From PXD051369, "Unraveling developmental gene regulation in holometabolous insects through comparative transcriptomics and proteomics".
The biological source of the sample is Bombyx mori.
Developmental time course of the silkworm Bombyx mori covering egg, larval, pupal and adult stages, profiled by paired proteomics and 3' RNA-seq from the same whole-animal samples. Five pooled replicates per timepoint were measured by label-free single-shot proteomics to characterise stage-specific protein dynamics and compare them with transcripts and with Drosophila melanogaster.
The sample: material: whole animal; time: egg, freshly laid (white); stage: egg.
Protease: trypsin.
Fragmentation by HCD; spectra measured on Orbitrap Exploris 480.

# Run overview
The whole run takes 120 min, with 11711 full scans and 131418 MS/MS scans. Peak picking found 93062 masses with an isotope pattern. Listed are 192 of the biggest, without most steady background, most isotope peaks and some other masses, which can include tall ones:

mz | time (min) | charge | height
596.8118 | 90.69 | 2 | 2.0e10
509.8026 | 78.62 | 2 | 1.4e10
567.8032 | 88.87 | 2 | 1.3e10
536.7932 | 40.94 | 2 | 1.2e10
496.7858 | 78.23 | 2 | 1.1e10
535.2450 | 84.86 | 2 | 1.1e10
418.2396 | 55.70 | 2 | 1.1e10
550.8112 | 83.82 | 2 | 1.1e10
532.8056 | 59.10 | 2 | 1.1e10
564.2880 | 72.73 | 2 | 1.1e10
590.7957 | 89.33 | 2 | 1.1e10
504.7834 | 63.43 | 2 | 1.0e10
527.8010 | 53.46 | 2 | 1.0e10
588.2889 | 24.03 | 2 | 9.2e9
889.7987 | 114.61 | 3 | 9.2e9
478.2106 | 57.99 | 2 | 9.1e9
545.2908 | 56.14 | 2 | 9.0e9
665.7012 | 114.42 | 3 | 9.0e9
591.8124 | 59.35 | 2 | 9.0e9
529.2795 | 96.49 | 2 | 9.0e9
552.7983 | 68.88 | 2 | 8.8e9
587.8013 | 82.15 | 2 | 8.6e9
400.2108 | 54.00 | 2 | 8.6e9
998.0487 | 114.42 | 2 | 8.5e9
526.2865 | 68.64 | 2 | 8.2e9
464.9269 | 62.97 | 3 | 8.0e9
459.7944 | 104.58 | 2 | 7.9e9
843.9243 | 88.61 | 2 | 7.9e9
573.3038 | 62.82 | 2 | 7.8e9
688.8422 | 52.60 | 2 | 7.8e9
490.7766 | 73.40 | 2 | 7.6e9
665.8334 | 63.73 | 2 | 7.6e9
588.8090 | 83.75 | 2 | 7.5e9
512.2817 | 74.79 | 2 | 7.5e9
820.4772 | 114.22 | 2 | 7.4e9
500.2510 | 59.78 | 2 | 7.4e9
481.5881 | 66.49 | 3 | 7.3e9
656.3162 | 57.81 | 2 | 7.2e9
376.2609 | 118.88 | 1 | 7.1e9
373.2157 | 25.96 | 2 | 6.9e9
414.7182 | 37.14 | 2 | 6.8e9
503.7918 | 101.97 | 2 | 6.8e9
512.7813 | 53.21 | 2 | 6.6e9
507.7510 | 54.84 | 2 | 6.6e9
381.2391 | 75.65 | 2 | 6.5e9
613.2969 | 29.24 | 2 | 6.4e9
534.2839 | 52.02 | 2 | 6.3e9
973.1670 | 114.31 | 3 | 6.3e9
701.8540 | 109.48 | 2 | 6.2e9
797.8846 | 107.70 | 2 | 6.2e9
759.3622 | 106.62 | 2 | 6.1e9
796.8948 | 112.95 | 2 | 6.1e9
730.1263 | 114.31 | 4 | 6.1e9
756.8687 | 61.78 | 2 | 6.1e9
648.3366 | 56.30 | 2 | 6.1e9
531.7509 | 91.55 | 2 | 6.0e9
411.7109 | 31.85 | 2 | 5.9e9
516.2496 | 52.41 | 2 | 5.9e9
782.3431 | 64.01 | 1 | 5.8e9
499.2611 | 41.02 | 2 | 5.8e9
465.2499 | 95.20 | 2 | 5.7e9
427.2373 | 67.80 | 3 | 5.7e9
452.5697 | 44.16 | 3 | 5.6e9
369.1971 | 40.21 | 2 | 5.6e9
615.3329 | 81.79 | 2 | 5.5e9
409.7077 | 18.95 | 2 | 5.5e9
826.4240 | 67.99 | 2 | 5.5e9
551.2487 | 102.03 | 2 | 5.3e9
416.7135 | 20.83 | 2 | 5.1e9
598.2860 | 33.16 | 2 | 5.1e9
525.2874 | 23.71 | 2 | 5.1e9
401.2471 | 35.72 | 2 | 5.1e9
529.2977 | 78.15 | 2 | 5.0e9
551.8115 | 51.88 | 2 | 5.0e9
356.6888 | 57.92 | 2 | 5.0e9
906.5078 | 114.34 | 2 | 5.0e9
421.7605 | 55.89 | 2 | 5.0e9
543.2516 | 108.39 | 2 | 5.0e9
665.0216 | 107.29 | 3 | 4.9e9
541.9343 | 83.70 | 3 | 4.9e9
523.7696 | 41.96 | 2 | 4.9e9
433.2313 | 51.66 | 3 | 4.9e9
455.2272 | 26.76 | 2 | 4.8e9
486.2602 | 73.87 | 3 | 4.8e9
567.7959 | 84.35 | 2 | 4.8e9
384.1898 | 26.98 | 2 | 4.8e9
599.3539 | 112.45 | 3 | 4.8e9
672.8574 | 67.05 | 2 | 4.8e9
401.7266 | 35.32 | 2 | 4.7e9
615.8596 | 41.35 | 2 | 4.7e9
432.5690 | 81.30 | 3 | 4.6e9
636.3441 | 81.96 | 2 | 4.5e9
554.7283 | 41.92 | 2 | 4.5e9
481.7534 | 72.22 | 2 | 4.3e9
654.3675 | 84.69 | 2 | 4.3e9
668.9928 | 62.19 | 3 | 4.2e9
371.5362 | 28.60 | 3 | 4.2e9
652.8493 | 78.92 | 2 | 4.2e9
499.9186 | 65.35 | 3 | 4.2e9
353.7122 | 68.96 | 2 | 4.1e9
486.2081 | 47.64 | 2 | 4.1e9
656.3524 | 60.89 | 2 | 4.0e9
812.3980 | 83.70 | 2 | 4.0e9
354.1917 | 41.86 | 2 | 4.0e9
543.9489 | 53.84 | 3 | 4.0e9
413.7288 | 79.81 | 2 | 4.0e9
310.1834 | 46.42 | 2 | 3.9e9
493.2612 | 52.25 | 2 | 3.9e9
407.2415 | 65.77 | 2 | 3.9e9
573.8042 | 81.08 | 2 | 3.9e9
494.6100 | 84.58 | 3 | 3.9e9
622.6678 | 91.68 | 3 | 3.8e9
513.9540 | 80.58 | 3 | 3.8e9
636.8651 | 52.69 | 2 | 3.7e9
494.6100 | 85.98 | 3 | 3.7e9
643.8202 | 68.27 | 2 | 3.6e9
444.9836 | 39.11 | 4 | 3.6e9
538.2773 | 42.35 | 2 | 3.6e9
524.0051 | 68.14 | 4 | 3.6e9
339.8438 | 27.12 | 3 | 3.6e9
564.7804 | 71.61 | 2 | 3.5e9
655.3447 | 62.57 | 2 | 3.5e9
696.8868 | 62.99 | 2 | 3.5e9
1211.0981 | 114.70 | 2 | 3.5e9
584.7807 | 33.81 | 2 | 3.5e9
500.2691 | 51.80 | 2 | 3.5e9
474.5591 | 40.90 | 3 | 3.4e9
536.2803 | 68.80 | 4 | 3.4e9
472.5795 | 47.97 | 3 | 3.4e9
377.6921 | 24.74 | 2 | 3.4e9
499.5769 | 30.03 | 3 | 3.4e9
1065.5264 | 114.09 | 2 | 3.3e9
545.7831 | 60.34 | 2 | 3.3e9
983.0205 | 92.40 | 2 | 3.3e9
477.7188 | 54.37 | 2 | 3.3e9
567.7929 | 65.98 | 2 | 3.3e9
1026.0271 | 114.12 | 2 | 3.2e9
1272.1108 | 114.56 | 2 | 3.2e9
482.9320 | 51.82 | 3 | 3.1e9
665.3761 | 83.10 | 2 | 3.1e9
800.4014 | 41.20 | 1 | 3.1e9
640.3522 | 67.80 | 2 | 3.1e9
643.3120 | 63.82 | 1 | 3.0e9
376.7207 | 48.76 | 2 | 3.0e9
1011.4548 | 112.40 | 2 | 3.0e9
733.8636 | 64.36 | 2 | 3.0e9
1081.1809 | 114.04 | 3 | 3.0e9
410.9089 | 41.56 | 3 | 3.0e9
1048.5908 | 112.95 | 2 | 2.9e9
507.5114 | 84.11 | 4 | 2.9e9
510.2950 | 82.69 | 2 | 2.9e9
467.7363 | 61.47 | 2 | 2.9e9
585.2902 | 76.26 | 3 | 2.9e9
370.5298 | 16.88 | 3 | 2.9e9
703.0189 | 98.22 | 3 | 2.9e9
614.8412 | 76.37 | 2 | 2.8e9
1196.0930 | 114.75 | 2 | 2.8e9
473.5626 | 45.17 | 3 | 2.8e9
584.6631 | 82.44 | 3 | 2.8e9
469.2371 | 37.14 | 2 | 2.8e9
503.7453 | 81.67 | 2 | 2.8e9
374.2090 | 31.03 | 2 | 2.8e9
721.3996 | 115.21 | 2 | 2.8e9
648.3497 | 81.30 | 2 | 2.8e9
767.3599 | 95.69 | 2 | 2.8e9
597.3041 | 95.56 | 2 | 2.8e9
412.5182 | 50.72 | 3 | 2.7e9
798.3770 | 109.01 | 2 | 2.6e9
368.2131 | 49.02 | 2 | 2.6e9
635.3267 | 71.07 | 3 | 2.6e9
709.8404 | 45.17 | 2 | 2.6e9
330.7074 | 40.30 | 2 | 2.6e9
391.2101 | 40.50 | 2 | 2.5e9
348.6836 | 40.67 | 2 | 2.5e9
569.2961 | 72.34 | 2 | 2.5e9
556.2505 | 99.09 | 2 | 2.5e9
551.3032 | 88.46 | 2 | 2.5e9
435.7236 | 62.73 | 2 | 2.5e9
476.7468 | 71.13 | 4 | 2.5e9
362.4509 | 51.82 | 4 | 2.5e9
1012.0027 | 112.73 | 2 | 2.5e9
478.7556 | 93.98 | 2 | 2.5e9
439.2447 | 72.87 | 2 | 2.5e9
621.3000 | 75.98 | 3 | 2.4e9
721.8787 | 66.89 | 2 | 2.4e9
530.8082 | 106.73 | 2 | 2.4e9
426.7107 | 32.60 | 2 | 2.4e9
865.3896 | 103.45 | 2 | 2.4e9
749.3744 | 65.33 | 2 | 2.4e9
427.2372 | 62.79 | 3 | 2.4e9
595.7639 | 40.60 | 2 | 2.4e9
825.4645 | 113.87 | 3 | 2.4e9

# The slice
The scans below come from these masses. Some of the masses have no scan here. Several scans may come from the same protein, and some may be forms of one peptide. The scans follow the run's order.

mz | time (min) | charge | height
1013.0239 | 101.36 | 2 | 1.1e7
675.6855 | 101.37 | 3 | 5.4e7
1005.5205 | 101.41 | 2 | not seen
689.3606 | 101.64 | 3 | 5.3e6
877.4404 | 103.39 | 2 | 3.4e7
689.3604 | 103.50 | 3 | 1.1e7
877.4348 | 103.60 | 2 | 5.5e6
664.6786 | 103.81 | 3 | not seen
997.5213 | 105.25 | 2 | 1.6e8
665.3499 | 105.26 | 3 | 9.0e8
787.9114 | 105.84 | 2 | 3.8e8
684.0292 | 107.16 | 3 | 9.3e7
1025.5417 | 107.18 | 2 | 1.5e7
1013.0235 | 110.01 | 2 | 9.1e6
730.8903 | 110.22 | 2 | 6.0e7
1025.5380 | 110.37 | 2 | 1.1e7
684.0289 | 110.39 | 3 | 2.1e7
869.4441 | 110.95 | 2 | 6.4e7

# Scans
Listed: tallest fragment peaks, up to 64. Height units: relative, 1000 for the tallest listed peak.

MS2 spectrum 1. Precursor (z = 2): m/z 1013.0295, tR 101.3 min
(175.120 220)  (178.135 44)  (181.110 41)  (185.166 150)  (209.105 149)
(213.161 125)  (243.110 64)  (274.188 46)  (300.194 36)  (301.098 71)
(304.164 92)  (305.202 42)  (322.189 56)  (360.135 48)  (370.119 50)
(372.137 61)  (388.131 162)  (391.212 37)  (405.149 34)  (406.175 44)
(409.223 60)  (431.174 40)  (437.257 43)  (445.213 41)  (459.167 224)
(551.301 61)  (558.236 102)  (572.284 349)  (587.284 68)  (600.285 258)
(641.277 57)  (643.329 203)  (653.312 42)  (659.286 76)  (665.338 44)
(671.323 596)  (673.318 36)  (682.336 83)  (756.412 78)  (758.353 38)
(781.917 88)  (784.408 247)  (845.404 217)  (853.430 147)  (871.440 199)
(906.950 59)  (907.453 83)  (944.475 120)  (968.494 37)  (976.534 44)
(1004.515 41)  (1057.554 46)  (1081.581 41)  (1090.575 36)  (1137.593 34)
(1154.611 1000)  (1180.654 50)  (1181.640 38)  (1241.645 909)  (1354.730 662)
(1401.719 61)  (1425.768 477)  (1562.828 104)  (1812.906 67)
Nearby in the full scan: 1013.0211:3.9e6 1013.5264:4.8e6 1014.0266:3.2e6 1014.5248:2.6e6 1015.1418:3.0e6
Marked peaks:
mz,ion
175.120,y(1)+
274.188,y(2)+
437.257,y(3)+
551.301,y(4)+
682.336,y(5)+
845.404,y(6)+
944.475,y(7)+
1057.554,y(8)+
1154.611,y(9)+
1241.645,y(10)+
1354.730,y(11)+
1425.768,y(12)+
1562.828,y(13)+
781.917,y(13)++
1812.906,y(15)+
906.950,y(15)++
213.161,b(2)+
300.194,b(3)+
600.285,b(5)+
671.323,b(6)+
784.408,b(7)+
871.440,b(8)+
968.494,b(9)+
1081.581,b(10)+
1180.654,b(11)+
1137.593,y(9)-NH3+
445.213,b(4)-H2O+
653.312,b(6)-H2O+
853.430,b(8)-H2O+
185.166,a(2)+
643.329,a(6)+
756.412,a(7)+
1004.515,p-NH3++
181.110,internal-HA-CO
209.105,internal-HA
301.098,internal-M[Dioxidation]H
322.189,internal-HAL
370.119,internal-SM[Dioxidation]H-H2O
372.137,internal-M[Dioxidation]HA
388.131,internal-SM[Dioxidation]H
409.223,internal-HALS
459.167,internal-SM[Dioxidation]HA
907.453,y(15)++ isotope
Potential peptides:
1. IVSM[Dioxidation]HALSPIVYMNYVR, probability 90%
Protein: Egg-specific protein (693022, Q17219)

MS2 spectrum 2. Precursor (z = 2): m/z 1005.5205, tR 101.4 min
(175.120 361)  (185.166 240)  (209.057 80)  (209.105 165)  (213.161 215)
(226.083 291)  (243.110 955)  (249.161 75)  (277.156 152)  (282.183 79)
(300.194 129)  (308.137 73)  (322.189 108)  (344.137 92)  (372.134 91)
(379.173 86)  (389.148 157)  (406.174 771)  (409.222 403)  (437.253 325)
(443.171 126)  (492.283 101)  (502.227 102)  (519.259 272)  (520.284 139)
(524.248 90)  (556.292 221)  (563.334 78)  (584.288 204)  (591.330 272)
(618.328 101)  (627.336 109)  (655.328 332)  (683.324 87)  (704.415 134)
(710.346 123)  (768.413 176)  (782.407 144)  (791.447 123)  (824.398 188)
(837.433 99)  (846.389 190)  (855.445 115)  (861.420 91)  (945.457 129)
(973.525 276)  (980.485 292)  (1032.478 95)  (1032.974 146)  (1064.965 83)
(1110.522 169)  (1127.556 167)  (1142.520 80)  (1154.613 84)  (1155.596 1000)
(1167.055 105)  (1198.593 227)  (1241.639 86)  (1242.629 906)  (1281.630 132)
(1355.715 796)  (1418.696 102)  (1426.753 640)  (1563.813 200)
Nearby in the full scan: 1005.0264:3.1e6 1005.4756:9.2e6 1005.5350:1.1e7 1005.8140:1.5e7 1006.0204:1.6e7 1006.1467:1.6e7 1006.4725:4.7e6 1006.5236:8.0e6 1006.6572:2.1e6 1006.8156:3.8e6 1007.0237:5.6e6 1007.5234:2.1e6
Against scan 1, this peptide measures about 15.02 Da lighter. The peaks in common include that scan's b(2)+, b(3)+, y(1)+ and y(3)+.
Marked peaks:
mz,ion
175.120,y(1)+
437.253,y(3)+
683.324,y(5)+
846.389,y(6)+
945.457,y(7)+
1155.596,y(9)+
1242.629,y(10)+
1355.715,y(11)+
1426.753,y(12)+
1563.813,y(13)+
782.407,y(13)++
213.161,b(2)+
300.194,b(3)+
584.288,b(5)+
655.328,b(6)+
768.413,b(7)+
855.445,b(8)+
282.183,b(3)-H2O+
591.330,b(6)-CH4SO+
704.415,b(7)-CH4SO+
791.447,b(8)-CH4SO+
837.433,b(8)-H2O+
185.166,a(2)+
556.292,a(5)+
627.336,a(6)+
973.525,p-CH4SO++
209.105,internal-HA
322.189,internal-HAL
372.134,internal-SM[Oxidation]H
409.222,internal-HALS
443.171,internal-SM[Oxidation]HA
Potential peptides:
1. IVSM[Oxidation]HALSPIVYMN[Deamidated]YVR, probability 98%
Protein: Egg-specific protein (693022, Q17219)

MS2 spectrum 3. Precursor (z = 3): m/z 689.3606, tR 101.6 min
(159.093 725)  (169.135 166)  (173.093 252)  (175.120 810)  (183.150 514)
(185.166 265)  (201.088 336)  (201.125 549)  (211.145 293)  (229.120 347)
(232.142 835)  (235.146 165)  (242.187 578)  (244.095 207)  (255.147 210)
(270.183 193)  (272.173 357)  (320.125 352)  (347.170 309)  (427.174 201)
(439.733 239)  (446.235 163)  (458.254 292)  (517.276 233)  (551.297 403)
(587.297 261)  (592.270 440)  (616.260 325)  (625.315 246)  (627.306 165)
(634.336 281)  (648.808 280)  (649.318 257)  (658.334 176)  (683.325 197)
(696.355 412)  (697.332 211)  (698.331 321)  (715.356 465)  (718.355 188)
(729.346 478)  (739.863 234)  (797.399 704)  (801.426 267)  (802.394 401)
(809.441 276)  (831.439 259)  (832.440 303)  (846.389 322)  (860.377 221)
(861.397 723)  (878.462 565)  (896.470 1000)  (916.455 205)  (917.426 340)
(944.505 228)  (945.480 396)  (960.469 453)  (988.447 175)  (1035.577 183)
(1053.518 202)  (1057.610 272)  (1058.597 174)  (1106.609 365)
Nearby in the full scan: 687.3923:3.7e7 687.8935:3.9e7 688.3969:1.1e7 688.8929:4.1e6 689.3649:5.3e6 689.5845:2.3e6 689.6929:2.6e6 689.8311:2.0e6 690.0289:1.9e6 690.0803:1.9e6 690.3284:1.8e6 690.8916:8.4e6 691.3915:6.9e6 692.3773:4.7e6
Marked peaks:
mz,ion
175.120,y(1)+
551.297,y(4)+
698.331,y(5)+
861.397,y(6)+
960.469,y(7)+
270.183,b(2)+
625.315,b(5)+
696.355,b(6)+
809.441,b(7)+
896.470,b(8)+
1106.609,b(10)+
634.336,y(5)-CH4SO+
797.399,y(6)-CH4SO+
878.462,b(8)-H2O+
439.733,b(8)-H2O++
242.187,a(2)+
Potential peptides:
1. [Carbamidomethyl]-IVSMHALSPIVYM[Oxidation]NYVR, probability 45%
2. IVSMH[Carbamidomethyl]ALSPIVYM[Oxidation]NYVR, probability 10%
3. something else, probability 45%
Protein: Egg-specific protein (693022, Q17219), if the peptide is right

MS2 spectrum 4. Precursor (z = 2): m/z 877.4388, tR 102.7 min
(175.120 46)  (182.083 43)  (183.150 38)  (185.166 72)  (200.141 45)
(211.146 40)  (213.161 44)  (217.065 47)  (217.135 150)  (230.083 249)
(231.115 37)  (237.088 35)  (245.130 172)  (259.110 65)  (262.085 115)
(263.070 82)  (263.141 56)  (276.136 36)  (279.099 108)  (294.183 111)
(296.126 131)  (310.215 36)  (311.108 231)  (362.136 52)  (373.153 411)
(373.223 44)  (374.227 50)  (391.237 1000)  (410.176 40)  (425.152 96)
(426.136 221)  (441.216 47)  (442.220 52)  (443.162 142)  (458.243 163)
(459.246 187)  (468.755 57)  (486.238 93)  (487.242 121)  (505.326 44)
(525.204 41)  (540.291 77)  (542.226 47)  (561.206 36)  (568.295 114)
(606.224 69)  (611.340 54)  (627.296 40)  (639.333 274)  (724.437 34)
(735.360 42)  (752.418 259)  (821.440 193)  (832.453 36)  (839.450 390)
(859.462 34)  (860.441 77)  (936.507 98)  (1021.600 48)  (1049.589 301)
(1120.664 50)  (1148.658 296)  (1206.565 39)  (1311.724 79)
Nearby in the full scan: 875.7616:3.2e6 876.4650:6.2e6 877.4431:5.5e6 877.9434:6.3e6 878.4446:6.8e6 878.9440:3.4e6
Marked peaks:
mz,ion
182.083,y(1)+
296.126,y(2)+
443.162,y(3)+
606.224,y(4)+
213.161,b(2)+
568.295,b(5)+
639.333,b(6)+
752.418,b(7)+
839.450,b(8)+
936.507,b(9)+
468.755,b(9)++
1049.589,b(10)+
1148.658,b(11)+
1311.724,b(12)+
279.099,y(2)-NH3+
425.152,y(3)-H2O+
426.136,y(3)-NH3+
542.226,y(4)-CH4SO+
821.440,b(8)-H2O+
185.166,a(2)+
611.340,a(6)+
1021.600,a(10)+
1120.664,a(11)+
310.215,internal-PIV
410.176,internal-VYM[Oxidation]
Potential peptides:
1. IVSMHALSPIVYM[Oxidation]NY, probability 99%
Protein: Egg-specific protein (693022, Q17219)

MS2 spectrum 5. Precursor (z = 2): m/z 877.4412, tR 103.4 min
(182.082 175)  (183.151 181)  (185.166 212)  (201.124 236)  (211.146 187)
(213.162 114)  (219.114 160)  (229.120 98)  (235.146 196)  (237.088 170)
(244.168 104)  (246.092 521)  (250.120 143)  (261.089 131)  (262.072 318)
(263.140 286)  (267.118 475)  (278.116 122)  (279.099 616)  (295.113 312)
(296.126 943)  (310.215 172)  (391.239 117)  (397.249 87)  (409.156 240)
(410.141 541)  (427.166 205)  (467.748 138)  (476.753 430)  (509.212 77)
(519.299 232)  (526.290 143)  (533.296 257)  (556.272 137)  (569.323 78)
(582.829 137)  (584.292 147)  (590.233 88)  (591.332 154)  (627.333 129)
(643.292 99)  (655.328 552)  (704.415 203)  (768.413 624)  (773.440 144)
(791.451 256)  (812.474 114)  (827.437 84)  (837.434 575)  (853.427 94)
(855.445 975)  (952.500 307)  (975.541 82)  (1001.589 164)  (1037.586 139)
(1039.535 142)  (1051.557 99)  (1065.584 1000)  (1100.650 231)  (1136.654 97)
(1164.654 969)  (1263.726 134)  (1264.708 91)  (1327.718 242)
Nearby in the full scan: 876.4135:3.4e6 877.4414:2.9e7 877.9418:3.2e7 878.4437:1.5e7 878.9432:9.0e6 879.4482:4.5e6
Same precursor as scan 4. A modification may sit on another residue here, which would move the fragments between the two sites. Shared peaks include that scan's b(2)+, y(1)+ and y(2)+.
Marked peaks:
mz,ion
182.082,y(1)+
296.126,y(2)+
427.166,y(3)+
590.233,y(4)+
213.162,b(2)+
584.292,b(5)+
655.328,b(6)+
768.413,b(7)+
855.445,b(8)+
952.500,b(9)+
476.753,b(9)++
1065.584,b(10)+
533.296,b(10)++
1164.654,b(11)+
582.829,b(11)++
1327.718,b(12)+
278.116,y(2)-H2O+
279.099,y(2)-NH3+
409.156,y(3)-H2O+
410.141,y(3)-NH3+
591.332,b(6)-CH4SO+
704.415,b(7)-CH4SO+
791.451,b(8)-CH4SO+
837.434,b(8)-H2O+
467.748,b(9)-H2O++
1001.589,b(10)-CH4SO+
1100.650,b(11)-CH4SO+
1263.726,b(12)-CH4SO+
185.166,a(2)+
627.333,a(6)+
1037.586,a(10)+
1136.654,a(11)+
183.151,internal-PI-CO
201.124,internal-LS
211.146,internal-PI
235.146,internal-VY-CO
246.092,internal-MN
263.140,internal-VY
267.118,internal-YM-CO
295.113,internal-YM
310.215,internal-PIV
397.249,internal-SPIV
Potential peptides:
1. IVSM[Oxidation]HALSPIVYMNY, probability 85%
2. IVSMH[Oxidation]ALSPIVYMNY, probability 15%
Protein: Egg-specific protein (693022, Q17219)

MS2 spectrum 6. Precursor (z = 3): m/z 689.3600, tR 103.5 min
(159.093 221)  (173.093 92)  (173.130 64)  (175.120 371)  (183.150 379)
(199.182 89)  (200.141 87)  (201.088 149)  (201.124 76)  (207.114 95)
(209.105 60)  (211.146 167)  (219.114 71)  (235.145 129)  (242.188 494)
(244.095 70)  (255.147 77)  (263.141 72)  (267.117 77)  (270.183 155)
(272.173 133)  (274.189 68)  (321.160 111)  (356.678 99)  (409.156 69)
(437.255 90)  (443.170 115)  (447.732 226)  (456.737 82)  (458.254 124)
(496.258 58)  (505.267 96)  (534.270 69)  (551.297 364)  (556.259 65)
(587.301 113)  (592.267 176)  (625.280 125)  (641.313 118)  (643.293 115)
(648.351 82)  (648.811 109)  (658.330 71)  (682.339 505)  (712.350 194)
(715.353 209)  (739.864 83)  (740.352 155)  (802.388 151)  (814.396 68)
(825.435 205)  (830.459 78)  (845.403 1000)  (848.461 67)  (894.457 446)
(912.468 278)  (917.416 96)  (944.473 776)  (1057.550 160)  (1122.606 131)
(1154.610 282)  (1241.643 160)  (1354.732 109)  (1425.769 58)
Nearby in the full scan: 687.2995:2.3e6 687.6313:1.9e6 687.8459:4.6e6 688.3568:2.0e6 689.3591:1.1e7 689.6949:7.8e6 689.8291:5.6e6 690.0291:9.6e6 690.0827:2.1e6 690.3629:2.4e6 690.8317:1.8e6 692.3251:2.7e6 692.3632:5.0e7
Marked peaks:
mz,ion
175.120,y(1)+
274.189,y(2)+
437.255,y(3)+
551.297,y(4)+
682.339,y(5)+
845.403,y(6)+
944.473,y(7)+
1057.550,y(8)+
1154.610,y(9)+
1241.643,y(10)+
1354.732,y(11)+
1425.769,y(12)+
270.183,b(2)+
641.313,b(5)+
321.160,b(5)++
712.350,b(6)+
356.678,b(6)++
825.435,b(7)+
912.468,b(8)+
456.737,b(8)++
505.267,b(9)++
1122.606,b(10)+
534.270,y(4)-NH3+
648.351,b(6)-CH4SO+
894.457,b(8)-H2O+
447.732,b(8)-H2O++
496.258,b(9)-H2O++
242.188,a(2)+
173.130,internal-LS-CO
183.150,internal-PI-CO
201.124,internal-LS
209.105,internal-HA
211.146,internal-PI
235.145,internal-VY-CO
263.141,internal-VY
409.156,internal-YMN
Potential peptides:
1. [Carbamidomethyl]-IVSM[Oxidation]HALSPIVYMNYVR, probability 50%
2. IVSM[Oxidation]H[Carbamidomethyl]ALSPIVYMNYVR, probability 5%
3. [Carbamidomethyl]-IVSMH[Oxidation]ALSPIVYMNYVR, probability 5%
4. something else, probability 40%
Protein: Egg-specific protein (693022, Q17219), if the peptide is right

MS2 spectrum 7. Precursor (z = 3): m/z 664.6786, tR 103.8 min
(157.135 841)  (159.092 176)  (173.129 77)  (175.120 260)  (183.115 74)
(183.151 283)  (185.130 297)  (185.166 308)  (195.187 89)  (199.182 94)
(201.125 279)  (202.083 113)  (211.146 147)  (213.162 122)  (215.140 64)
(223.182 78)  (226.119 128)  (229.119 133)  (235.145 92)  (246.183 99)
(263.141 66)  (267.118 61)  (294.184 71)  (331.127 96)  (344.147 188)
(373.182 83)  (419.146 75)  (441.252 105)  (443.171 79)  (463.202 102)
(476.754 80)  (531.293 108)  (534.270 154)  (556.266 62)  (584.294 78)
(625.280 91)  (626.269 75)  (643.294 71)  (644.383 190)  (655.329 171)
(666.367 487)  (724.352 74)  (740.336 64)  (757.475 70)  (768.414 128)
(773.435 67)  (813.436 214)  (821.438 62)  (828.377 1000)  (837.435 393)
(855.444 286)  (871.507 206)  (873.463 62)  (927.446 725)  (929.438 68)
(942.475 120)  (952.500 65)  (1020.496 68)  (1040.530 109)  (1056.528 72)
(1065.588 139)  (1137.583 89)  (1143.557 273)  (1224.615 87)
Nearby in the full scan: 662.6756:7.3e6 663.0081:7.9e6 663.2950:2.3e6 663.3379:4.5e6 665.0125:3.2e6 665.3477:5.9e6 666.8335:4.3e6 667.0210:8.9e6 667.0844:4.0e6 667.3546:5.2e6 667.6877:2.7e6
Against scan 2, the neutral mass is about 18.01 Da lighter. Shared peaks include scan 2's b(2)+, b(5)+, b(6)+, b(7)+, b(8)+ and y(1)+. Shifted by that mass: scan 2's y(6)+ to 828.377, y(7)+ to 927.446, y(9)+ to 1137.583, y(10)+ to 1224.615.
Marked peaks:
mz,ion
175.120,y(1)+
534.270,y(4)+
828.377,y(6)+
927.446,y(7)+
1040.530,y(8)+
1137.583,y(9)+
1224.615,y(10)+
213.162,b(2)+
584.294,b(5)+
655.329,b(6)+
768.414,b(7)+
855.444,b(8)+
952.500,b(9)+
476.754,b(9)++
1065.588,b(10)+
837.435,b(8)-H2O+
185.166,a(2)+
443.171,internal-SM[Oxidation]HA
Potential peptides:
1. IVSM[Oxidation]HALSPIVYMN[Ammonia-loss]YVR, probability 60%
2. IVSMH[Oxidation]ALSPIVYMN[Ammonia-loss]YVR, probability 10%
3. something else, probability 30%
Protein: Egg-specific protein (693022, Q17219), if the peptide is right

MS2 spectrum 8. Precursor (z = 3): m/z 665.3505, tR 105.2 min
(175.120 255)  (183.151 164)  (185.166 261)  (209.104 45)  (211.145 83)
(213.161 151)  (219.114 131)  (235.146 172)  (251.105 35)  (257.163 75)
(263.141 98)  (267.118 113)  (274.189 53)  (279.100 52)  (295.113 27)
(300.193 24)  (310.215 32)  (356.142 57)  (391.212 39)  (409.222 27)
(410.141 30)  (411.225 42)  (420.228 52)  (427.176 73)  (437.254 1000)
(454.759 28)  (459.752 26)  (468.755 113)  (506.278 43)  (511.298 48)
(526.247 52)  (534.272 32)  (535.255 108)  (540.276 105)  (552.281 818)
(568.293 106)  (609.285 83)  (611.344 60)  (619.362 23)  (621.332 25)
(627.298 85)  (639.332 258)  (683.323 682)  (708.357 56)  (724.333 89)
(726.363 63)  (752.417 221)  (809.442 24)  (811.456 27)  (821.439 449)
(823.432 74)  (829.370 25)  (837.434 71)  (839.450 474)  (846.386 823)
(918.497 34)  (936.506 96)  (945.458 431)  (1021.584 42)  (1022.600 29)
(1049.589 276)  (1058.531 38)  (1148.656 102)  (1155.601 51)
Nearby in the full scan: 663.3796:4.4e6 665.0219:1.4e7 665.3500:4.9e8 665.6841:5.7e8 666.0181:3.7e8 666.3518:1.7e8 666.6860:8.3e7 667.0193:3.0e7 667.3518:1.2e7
Compared with scan 2, this peptide measures about 16.00 Da lighter. Shared peaks include that scan's b(2)+, b(3)+, y(1)+, y(3)+, y(5)+, y(6)+, y(7)+ and y(9)+. Moved by the same mass: that scan's b(5)+ to 568.293, b(6)+ to 639.332, b(7)+ to 752.417, b(8)+ to 839.450.
Marked peaks:
mz,ion
175.120,y(1)+
274.189,y(2)+
437.254,y(3)+
552.281,y(4)+
683.323,y(5)+
846.386,y(6)+
945.458,y(7)+
1058.531,y(8)+
1155.601,y(9)+
213.161,b(2)+
300.193,b(3)+
568.293,b(5)+
639.332,b(6)+
752.417,b(7)+
839.450,b(8)+
420.228,b(8)++
936.506,b(9)+
468.755,b(9)++
1049.589,b(10)+
1148.656,b(11)+
257.163,y(2)-NH3+
534.272,y(4)-H2O+
535.255,y(4)-NH3+
821.439,b(8)-H2O+
411.225,b(8)-H2O++
918.497,b(9)-H2O+
459.752,b(9)-H2O++
185.166,a(2)+
811.456,a(8)+
183.151,internal-PI-CO
209.104,internal-HA
211.145,internal-PI
235.146,internal-VY-CO
251.105,internal-N[Deamidated]Y-CO
263.141,internal-VY
267.118,internal-YM-CO
279.100,internal-N[Deamidated]Y
295.113,internal-YM
310.215,internal-PIV
356.142,internal-SMH
409.222,internal-HALS
410.141,internal-YMN[Deamidated]
427.176,internal-SMHA
Potential peptides:
1. IVSMHALSPIVYMN[Deamidated]YVR, probability 99%
Protein: Egg-specific protein (693022, Q17219)

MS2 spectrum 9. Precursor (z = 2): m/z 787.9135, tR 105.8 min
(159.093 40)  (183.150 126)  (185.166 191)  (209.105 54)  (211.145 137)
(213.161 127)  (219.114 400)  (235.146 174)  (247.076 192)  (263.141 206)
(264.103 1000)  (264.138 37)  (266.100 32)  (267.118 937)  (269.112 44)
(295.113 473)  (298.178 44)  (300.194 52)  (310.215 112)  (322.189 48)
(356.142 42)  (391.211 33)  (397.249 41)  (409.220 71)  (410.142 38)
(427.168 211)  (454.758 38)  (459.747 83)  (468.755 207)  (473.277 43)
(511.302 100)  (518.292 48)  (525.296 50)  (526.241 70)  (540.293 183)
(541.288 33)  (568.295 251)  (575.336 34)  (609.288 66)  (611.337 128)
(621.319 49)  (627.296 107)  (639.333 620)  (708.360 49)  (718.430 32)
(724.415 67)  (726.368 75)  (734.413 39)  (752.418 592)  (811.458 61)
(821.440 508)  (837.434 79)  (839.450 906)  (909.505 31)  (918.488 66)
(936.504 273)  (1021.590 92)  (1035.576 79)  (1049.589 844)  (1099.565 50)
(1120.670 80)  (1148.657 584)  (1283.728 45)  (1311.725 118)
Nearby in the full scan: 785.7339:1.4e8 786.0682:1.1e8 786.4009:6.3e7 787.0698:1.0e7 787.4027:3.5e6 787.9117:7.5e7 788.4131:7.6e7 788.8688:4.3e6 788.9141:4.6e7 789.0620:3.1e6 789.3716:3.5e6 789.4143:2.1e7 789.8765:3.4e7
Compared with scan 4, this peptide measures about 179.05 Da lighter. Recurring here: scan 4's b(6)+, b(7)+, b(8)+, b(9)+, b(9)++, b(10)+, b(11)+ and b(12)+. Moved by the same mass: that scan's y(4)+ to 427.168 (y(3)+ here).
Marked peaks:
mz,ion
264.103,y(2)+
427.168,y(3)+
526.241,y(4)+
213.161,b(2)+
300.194,b(3)+
568.295,b(5)+
639.333,b(6)+
752.418,b(7)+
839.450,b(8)+
936.504,b(9)+
468.755,b(9)++
1049.589,b(10)+
525.296,b(10)++
1148.657,b(11)+
1311.725,b(12)+
247.076,y(2)-NH3+
410.142,y(3)-NH3+
621.319,b(6)-H2O+
734.413,b(7)-H2O+
821.440,b(8)-H2O+
918.488,b(9)-H2O+
459.747,b(9)-H2O++
185.166,a(2)+
611.337,a(6)+
811.458,a(8)+
1021.590,a(10)+
1120.670,a(11)+
1283.728,a(12)+
183.150,internal-PI-CO
209.105,internal-HA
211.145,internal-PI
235.146,internal-VY-CO
263.141,internal-VY
267.118,internal-YM-CO
295.113,internal-YM
298.178,internal-LSP
310.215,internal-PIV
322.189,internal-HAL
356.142,internal-SMH
397.249,internal-SPIV
409.220,internal-HALS
473.277,internal-PIVY
Potential peptides:
1. IVSMHALSPIVYMN, probability 99%
Protein: Egg-specific protein (693022, Q17219)

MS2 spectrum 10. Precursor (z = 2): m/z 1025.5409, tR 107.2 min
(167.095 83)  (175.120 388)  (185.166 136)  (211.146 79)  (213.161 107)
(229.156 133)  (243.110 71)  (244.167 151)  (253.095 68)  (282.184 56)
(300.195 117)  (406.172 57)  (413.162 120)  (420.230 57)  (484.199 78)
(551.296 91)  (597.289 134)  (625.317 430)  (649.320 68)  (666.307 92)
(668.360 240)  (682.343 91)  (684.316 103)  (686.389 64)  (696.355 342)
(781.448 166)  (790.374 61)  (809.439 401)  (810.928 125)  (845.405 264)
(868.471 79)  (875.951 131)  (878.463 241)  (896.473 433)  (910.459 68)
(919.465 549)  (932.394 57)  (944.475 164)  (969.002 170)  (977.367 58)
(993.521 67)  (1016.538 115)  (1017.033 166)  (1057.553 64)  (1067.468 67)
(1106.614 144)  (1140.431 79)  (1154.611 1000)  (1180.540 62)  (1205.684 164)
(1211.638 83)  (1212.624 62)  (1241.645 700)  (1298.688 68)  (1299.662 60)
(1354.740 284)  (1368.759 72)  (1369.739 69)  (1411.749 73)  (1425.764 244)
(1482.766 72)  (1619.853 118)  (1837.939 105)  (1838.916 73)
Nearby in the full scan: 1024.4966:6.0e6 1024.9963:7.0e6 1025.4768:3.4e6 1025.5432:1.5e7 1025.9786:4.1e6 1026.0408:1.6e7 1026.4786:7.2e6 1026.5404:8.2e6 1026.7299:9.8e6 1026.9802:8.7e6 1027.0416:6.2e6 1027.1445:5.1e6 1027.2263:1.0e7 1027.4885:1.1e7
Compared with scan 1, the neutral mass is about 25.02 Da heavier. The peaks in common include scan 1's y(5)+, y(6)+, y(7)+, y(8)+, y(9)+, y(10)+, y(11)+ and y(12)+. Shifted by that mass: that scan's b(5)+ to 625.317, b(6)+ to 696.355, b(7)+ to 809.439, b(8)+ to 896.473, b(9)+ to 993.521.
Marked peaks:
mz,ion
175.120,y(1)+
551.296,y(4)+
682.343,y(5)+
845.405,y(6)+
944.475,y(7)+
1057.553,y(8)+
1154.611,y(9)+
1241.645,y(10)+
1354.740,y(11)+
1425.764,y(12)+
1619.853,y(13)+
875.951,y(14)++
1837.939,y(15)+
919.465,y(15)++
969.002,y(16)++
213.161,b(2)+
300.195,b(3)+
625.317,b(5)+
696.355,b(6)+
809.439,b(7)+
896.473,b(8)+
993.521,b(9)+
1106.614,b(10)+
1205.684,b(11)+
1368.759,b(12)+
420.230,y(3)-NH3+
910.459,y(15)-H2O++
282.184,b(3)-H2O+
878.463,b(8)-H2O+
185.166,a(2)+
668.360,a(6)+
781.448,a(7)+
1016.538,p-H2O++
1017.033,p-NH3++
211.146,internal-PI
413.162,internal-SMH[Carbamidomethyl]
484.199,internal-SMH[Carbamidomethyl]A
Potential peptides:
1. IVSMH[Carbamidomethyl]ALSPIVYMNYVR, probability 90%
Protein: Egg-specific protein (693022, Q17219)

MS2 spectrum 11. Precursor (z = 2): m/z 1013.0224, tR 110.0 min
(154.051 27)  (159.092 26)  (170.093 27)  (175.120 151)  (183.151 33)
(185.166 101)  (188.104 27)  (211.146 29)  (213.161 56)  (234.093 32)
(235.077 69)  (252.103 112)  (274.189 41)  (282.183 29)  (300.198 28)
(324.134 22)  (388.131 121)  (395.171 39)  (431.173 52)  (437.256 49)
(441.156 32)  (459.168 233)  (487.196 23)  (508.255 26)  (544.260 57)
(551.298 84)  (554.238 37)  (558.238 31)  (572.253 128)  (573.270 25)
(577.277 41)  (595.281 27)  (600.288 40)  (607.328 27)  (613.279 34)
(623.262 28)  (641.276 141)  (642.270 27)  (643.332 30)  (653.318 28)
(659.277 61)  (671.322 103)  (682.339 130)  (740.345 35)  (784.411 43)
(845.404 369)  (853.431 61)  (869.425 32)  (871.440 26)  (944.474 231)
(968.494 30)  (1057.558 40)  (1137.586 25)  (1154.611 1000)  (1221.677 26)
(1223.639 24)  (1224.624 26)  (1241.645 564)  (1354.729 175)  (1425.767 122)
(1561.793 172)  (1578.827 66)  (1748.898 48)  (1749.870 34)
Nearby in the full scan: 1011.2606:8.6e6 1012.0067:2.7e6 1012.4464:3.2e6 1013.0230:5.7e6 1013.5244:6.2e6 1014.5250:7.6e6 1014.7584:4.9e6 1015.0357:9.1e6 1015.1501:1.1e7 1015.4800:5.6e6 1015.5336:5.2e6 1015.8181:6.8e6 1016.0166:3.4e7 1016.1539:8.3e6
Relative to scan 2, this peptide measures about 15.00 Da heavier. Recurring here: scan 2's b(2)+, b(3)+, y(1)+ and y(3)+. Moved by the same mass: that scan's y(13)+ to 1578.827.
Marked peaks:
mz,ion
175.120,y(1)+
274.189,y(2)+
437.256,y(3)+
551.298,y(4)+
682.339,y(5)+
845.404,y(6)+
944.474,y(7)+
1057.558,y(8)+
1154.611,y(9)+
1241.645,y(10)+
1354.729,y(11)+
1425.767,y(12)+
1578.827,y(13)+
213.161,b(2)+
300.198,b(3)+
600.288,b(5)+
671.322,b(6)+
784.411,b(7)+
871.440,b(8)+
968.494,b(9)+
1137.586,y(9)-NH3+
1223.639,y(10)-H2O+
1224.624,y(10)-NH3+
1561.793,y(13)-NH3+
1748.898,y(15)-CH4SO+
282.183,b(3)-H2O+
607.328,b(6)-CH4SO+
653.318,b(6)-H2O+
853.431,b(8)-H2O+
185.166,a(2)+
643.332,a(6)+
183.151,internal-PI-CO
211.146,internal-PI
235.077,internal-SM[Oxidation]
388.131,internal-SM[Oxidation]H[Oxidation]
459.168,internal-SM[Oxidation]H[Oxidation]A
Potential peptides:
1. IVSM[Oxidation]H[Oxidation]ALSPIVYMNYVR, probability 90%
Protein: Egg-specific protein (693022, Q17219)

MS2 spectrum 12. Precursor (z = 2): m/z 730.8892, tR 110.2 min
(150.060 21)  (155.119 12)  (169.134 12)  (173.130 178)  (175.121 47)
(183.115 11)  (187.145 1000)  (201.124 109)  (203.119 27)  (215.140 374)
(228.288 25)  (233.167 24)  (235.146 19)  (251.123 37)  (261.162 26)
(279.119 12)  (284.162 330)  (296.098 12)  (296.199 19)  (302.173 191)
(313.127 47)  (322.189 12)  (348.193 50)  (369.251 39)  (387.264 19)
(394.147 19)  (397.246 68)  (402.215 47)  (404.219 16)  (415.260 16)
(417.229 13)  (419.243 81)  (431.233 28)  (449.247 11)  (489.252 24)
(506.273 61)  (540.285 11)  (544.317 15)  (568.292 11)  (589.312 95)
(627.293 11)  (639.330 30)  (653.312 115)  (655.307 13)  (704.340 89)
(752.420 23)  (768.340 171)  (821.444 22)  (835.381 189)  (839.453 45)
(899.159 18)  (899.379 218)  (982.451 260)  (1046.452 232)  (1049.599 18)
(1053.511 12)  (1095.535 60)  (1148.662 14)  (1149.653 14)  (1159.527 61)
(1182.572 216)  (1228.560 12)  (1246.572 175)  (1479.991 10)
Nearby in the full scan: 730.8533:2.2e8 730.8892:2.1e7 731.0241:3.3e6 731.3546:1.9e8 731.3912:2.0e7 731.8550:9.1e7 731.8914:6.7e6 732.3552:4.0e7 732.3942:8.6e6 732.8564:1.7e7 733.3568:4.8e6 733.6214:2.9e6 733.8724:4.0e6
Compared with scan 9, the neutral mass is about 114.05 Da lighter. Recurring here: scan 9's b(5)+, b(6)+, b(7)+, b(8)+, b(10)+ and b(11)+. Shifted by that mass: that scan's y(2)+ to 150.060 (y(1)+ here), y(3)+ to 313.127 (y(2)+ here).
Marked peaks:
mz,ion
150.060,y(1)+
313.127,y(2)+
431.233,b(4)+
568.292,b(5)+
639.330,b(6)+
752.420,b(7)+
839.453,b(8)+
1049.599,b(10)+
1148.662,b(11)+
821.444,b(8)-H2O+
Potential peptides:
1. IVSMHALSPIVYM, probability 75%
2. ISVMHALSPIVYM, probability 10%
Protein: Egg-specific protein (693022, Q17219), if the peptide is right

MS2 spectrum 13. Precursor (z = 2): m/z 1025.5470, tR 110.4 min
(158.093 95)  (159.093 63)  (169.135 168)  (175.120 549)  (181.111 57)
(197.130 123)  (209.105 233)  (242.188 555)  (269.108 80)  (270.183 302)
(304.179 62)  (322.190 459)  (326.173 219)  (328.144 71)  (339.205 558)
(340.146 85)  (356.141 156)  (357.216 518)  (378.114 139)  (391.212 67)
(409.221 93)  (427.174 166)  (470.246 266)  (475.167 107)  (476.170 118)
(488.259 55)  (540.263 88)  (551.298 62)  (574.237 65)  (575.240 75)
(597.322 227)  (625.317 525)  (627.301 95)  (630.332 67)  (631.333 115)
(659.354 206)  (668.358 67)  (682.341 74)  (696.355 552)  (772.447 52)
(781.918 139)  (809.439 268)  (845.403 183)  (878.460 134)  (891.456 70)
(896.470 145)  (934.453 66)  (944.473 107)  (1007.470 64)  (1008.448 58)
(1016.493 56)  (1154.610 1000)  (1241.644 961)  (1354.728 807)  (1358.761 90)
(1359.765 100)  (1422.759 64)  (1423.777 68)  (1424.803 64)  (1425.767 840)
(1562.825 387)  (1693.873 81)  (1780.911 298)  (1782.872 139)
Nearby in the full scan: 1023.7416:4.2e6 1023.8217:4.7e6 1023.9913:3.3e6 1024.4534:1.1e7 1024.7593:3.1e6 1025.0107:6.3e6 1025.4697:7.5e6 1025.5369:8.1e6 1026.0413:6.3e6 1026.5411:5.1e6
Marked peaks:
mz,ion
175.120,y(1)+
551.298,y(4)+
682.341,y(5)+
845.403,y(6)+
944.473,y(7)+
1154.610,y(9)+
1241.644,y(10)+
1354.728,y(11)+
1425.767,y(12)+
1562.825,y(13)+
781.918,y(13)++
1693.873,y(14)+
1780.911,y(15)+
270.183,b(2)+
357.216,b(3)+
488.259,b(4)+
625.317,b(5)+
696.355,b(6)+
809.439,b(7)+
896.470,b(8)+
158.093,y(1)-NH3+
339.205,b(3)-H2O+
470.246,b(4)-H2O+
878.460,b(8)-H2O+
242.188,a(2)+
597.322,a(5)+
668.358,a(6)+
181.111,internal-HA-CO
209.105,internal-HA
269.108,internal-MH
322.190,internal-HAL
340.146,internal-MHA
356.141,internal-SMH
409.221,internal-HALS
Potential peptides:
1. [Carbamidomethyl]-IVSMHALSPIVYMNYVR, probability 40%
2. something else, probability 60%
Protein: Egg-specific protein (693022, Q17219), if the peptide is right

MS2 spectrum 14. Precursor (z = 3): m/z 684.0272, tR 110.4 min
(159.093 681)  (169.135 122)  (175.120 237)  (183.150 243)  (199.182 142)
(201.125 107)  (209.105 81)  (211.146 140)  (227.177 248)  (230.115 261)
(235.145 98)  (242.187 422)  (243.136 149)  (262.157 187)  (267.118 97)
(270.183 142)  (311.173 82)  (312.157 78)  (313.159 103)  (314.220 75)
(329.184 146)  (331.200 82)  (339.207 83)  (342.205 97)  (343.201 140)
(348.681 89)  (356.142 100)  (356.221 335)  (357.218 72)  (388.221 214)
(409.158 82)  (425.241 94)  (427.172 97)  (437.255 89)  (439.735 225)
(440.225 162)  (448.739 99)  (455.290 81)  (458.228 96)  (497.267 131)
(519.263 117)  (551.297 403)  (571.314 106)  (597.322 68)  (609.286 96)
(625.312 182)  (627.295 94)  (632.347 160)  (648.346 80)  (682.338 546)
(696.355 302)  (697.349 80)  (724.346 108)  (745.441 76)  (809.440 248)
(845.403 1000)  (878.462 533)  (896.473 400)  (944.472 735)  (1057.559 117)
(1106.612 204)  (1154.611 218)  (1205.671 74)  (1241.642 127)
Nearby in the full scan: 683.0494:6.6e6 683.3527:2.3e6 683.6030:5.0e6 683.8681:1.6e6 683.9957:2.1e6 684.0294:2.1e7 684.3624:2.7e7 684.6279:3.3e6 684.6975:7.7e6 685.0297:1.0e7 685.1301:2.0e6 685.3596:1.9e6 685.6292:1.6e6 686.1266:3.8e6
The same neutral mass as scan 10, at another charge, but 3 min later. A modification may sit on another residue here, which would move the fragments between the two sites. The peaks in common include that scan's y(1)+, y(4)+, y(5)+, y(6)+, y(7)+, y(8)+, y(9)+ and y(10)+.
Marked peaks:
mz,ion
175.120,y(1)+
437.255,y(3)+
551.297,y(4)+
682.338,y(5)+
845.403,y(6)+
944.472,y(7)+
1057.559,y(8)+
1154.611,y(9)+
1241.642,y(10)+
270.183,b(2)+
357.218,b(3)+
625.312,b(5)+
313.159,b(5)++
696.355,b(6)+
348.681,b(6)++
809.440,b(7)+
896.473,b(8)+
448.739,b(8)++
497.267,b(9)++
1106.612,b(10)+
1205.671,b(11)+
339.207,b(3)-H2O+
878.462,b(8)-H2O+
439.735,b(8)-H2O++
242.187,a(2)+
597.322,a(5)+
183.150,internal-PI-CO
201.125,internal-LS
209.105,internal-HA
211.146,internal-PI
356.142,internal-SMH
409.158,internal-YMN
Potential peptides:
1. [Carbamidomethyl]-IVSMHALSPIVYMNYVR, probability 55%
2. something else, probability 45%
Protein: Egg-specific protein (693022, Q17219), if the peptide is right

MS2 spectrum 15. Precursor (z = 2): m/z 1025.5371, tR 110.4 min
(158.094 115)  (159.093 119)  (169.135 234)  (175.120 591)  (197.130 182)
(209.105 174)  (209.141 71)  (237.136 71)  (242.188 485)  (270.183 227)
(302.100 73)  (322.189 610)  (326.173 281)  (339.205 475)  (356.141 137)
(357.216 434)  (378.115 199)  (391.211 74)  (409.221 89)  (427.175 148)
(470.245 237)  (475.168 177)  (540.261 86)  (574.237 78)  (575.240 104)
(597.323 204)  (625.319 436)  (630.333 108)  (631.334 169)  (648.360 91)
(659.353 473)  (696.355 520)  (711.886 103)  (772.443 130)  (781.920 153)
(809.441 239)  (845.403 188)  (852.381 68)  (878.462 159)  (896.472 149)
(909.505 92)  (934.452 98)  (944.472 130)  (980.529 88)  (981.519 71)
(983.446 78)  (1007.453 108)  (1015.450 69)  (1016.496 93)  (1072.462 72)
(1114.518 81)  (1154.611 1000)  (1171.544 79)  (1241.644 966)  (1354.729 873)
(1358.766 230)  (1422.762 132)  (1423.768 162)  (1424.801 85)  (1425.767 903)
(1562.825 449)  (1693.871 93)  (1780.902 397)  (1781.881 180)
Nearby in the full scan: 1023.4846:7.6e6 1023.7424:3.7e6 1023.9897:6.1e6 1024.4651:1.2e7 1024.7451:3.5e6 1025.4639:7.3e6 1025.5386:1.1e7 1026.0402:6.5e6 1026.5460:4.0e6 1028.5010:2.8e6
Same precursor as scan 10, but 3 min later. A modification may sit on another residue here, which would move the fragments between the two sites. Shared peaks include scan 10's b(8)+, y(1)+, y(6)+, y(7)+, y(9)+, y(10)+, y(11)+ and y(12)+.
Marked peaks:
mz,ion
175.120,y(1)+
845.403,y(6)+
944.472,y(7)+
1154.611,y(9)+
1241.644,y(10)+
1354.729,y(11)+
1425.767,y(12)+
1562.825,y(13)+
781.920,y(13)++
1693.871,y(14)+
1780.902,y(15)+
270.183,b(2)+
357.216,b(3)+
625.319,b(5)+
696.355,b(6)+
809.441,b(7)+
896.472,b(8)+
158.094,y(1)-NH3+
339.205,b(3)-H2O+
470.245,b(4)-H2O+
878.462,b(8)-H2O+
242.188,a(2)+
597.323,a(5)+
209.105,internal-HA
322.189,internal-HAL
356.141,internal-SMH
409.221,internal-HALS
427.175,internal-SMHA
Potential peptides:
1. [Carbamidomethyl]-IVSMHALSPIVYMNYVR, probability 75%
2. something else, probability 25%
Protein: Egg-specific protein (693022, Q17219), if the peptide is right

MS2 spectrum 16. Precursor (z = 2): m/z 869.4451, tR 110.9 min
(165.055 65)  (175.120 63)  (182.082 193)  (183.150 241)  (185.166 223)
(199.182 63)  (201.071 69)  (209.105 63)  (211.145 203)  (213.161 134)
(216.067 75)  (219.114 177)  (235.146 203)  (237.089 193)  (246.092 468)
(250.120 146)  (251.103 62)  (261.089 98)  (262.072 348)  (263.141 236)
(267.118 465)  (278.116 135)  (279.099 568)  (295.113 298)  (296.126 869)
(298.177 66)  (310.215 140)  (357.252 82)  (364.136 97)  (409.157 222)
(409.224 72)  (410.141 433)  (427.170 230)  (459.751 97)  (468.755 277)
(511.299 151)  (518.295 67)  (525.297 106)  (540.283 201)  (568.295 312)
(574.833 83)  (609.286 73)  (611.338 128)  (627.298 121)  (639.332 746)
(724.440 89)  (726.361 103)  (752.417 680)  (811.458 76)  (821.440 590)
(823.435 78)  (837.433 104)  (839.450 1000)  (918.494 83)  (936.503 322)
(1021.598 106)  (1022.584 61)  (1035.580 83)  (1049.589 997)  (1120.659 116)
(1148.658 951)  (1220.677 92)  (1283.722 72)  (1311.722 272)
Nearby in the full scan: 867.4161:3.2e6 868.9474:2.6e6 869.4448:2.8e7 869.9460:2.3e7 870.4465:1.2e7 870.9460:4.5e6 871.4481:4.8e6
Compared with scan 4, this peptide measures about 15.99 Da lighter. The peaks in common include scan 4's b(8)+, b(9)+, b(9)++, b(10)+, b(11)+, b(12)+, y(1)+ and y(2)+. Shifted by that mass: that scan's y(3)+ to 427.170.
Marked peaks:
mz,ion
182.082,y(1)+
296.126,y(2)+
427.170,y(3)+
213.161,b(2)+
568.295,b(5)+
639.332,b(6)+
752.417,b(7)+
839.450,b(8)+
936.503,b(9)+
468.755,b(9)++
1049.589,b(10)+
525.297,b(10)++
1148.658,b(11)+
574.833,b(11)++
1311.722,b(12)+
278.116,y(2)-H2O+
279.099,y(2)-NH3+
409.157,y(3)-H2O+
410.141,y(3)-NH3+
821.440,b(8)-H2O+
918.494,b(9)-H2O+
459.751,b(9)-H2O++
185.166,a(2)+
611.338,a(6)+
811.458,a(8)+
1021.598,a(10)+
1120.659,a(11)+
1283.722,a(12)+
183.150,internal-PI-CO
209.105,internal-HA
211.145,internal-PI
235.146,internal-VY-CO
246.092,internal-MN
263.141,internal-VY
267.118,internal-YM-CO
295.113,internal-YM
298.177,internal-LSP
310.215,internal-PIV
409.224,internal-HALS
Potential peptides:
1. IVSMHALSPIVYMNY, probability 99%
Protein: Egg-specific protein (693022, Q17219)

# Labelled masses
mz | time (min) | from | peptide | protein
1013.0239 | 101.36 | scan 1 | IVSM[Dioxidation]HALSPIVYMNYVR | Egg-specific protein (Q17219)
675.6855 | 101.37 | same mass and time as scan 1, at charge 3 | IVSM[Dioxidation]HALSPIVYMNYVR | Egg-specific protein (Q17219)
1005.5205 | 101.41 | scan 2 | IVSM[Oxidation]HALSPIVYMN[Deamidated]YVR | Egg-specific protein (Q17219)
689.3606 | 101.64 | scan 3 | [Carbamidomethyl]-IVSMHALSPIVYM[Oxidation]NYVR (only a guess) | Egg-specific protein (Q17219), if the peptide is right
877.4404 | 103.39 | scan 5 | IVSM[Oxidation]HALSPIVYMNY (site uncertain) | Egg-specific protein (Q17219)
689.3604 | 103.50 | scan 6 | [Carbamidomethyl]-IVSM[Oxidation]HALSPIVYMNYVR (only a guess) | Egg-specific protein (Q17219), if the peptide is right
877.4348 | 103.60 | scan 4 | IVSMHALSPIVYM[Oxidation]NY | Egg-specific protein (Q17219)
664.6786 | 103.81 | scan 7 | IVSM[Oxidation]HALSPIVYMN[Ammonia-loss]YVR (uncertain) | Egg-specific protein (Q17219), if the peptide is right
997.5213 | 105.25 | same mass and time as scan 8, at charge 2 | IVSMHALSPIVYMN[Deamidated]YVR | Egg-specific protein (Q17219)
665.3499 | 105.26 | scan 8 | IVSMHALSPIVYMN[Deamidated]YVR | Egg-specific protein (Q17219)
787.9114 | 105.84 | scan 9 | IVSMHALSPIVYMN | Egg-specific protein (Q17219)
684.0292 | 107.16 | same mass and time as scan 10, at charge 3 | IVSMH[Carbamidomethyl]ALSPIVYMNYVR | Egg-specific protein (Q17219)
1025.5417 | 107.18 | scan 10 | IVSMH[Carbamidomethyl]ALSPIVYMNYVR | Egg-specific protein (Q17219)
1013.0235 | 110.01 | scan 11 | IVSM[Oxidation]H[Oxidation]ALSPIVYMNYVR | Egg-specific protein (Q17219)
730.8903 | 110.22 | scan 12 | IVSMHALSPIVYM (uncertain) | Egg-specific protein (Q17219), if the peptide is right
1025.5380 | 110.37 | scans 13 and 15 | [Carbamidomethyl]-IVSMHALSPIVYMNYVR (uncertain) | Egg-specific protein (Q17219), if the peptide is right
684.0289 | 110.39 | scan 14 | [Carbamidomethyl]-IVSMHALSPIVYMNYVR (uncertain) | Egg-specific protein (Q17219), if the peptide is right
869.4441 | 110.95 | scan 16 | IVSMHALSPIVYMNY | Egg-specific protein (Q17219)

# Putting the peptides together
- Scans 1, 2, 4, 5, 8, 9, 10, 11 and 16: 3 peptides of Egg-specific protein (693022, Q17219). These scans cover residues 348-364 of its 559 residues. Scans 3, 6, 7, 12, 13, 14 and 15 may belong here too.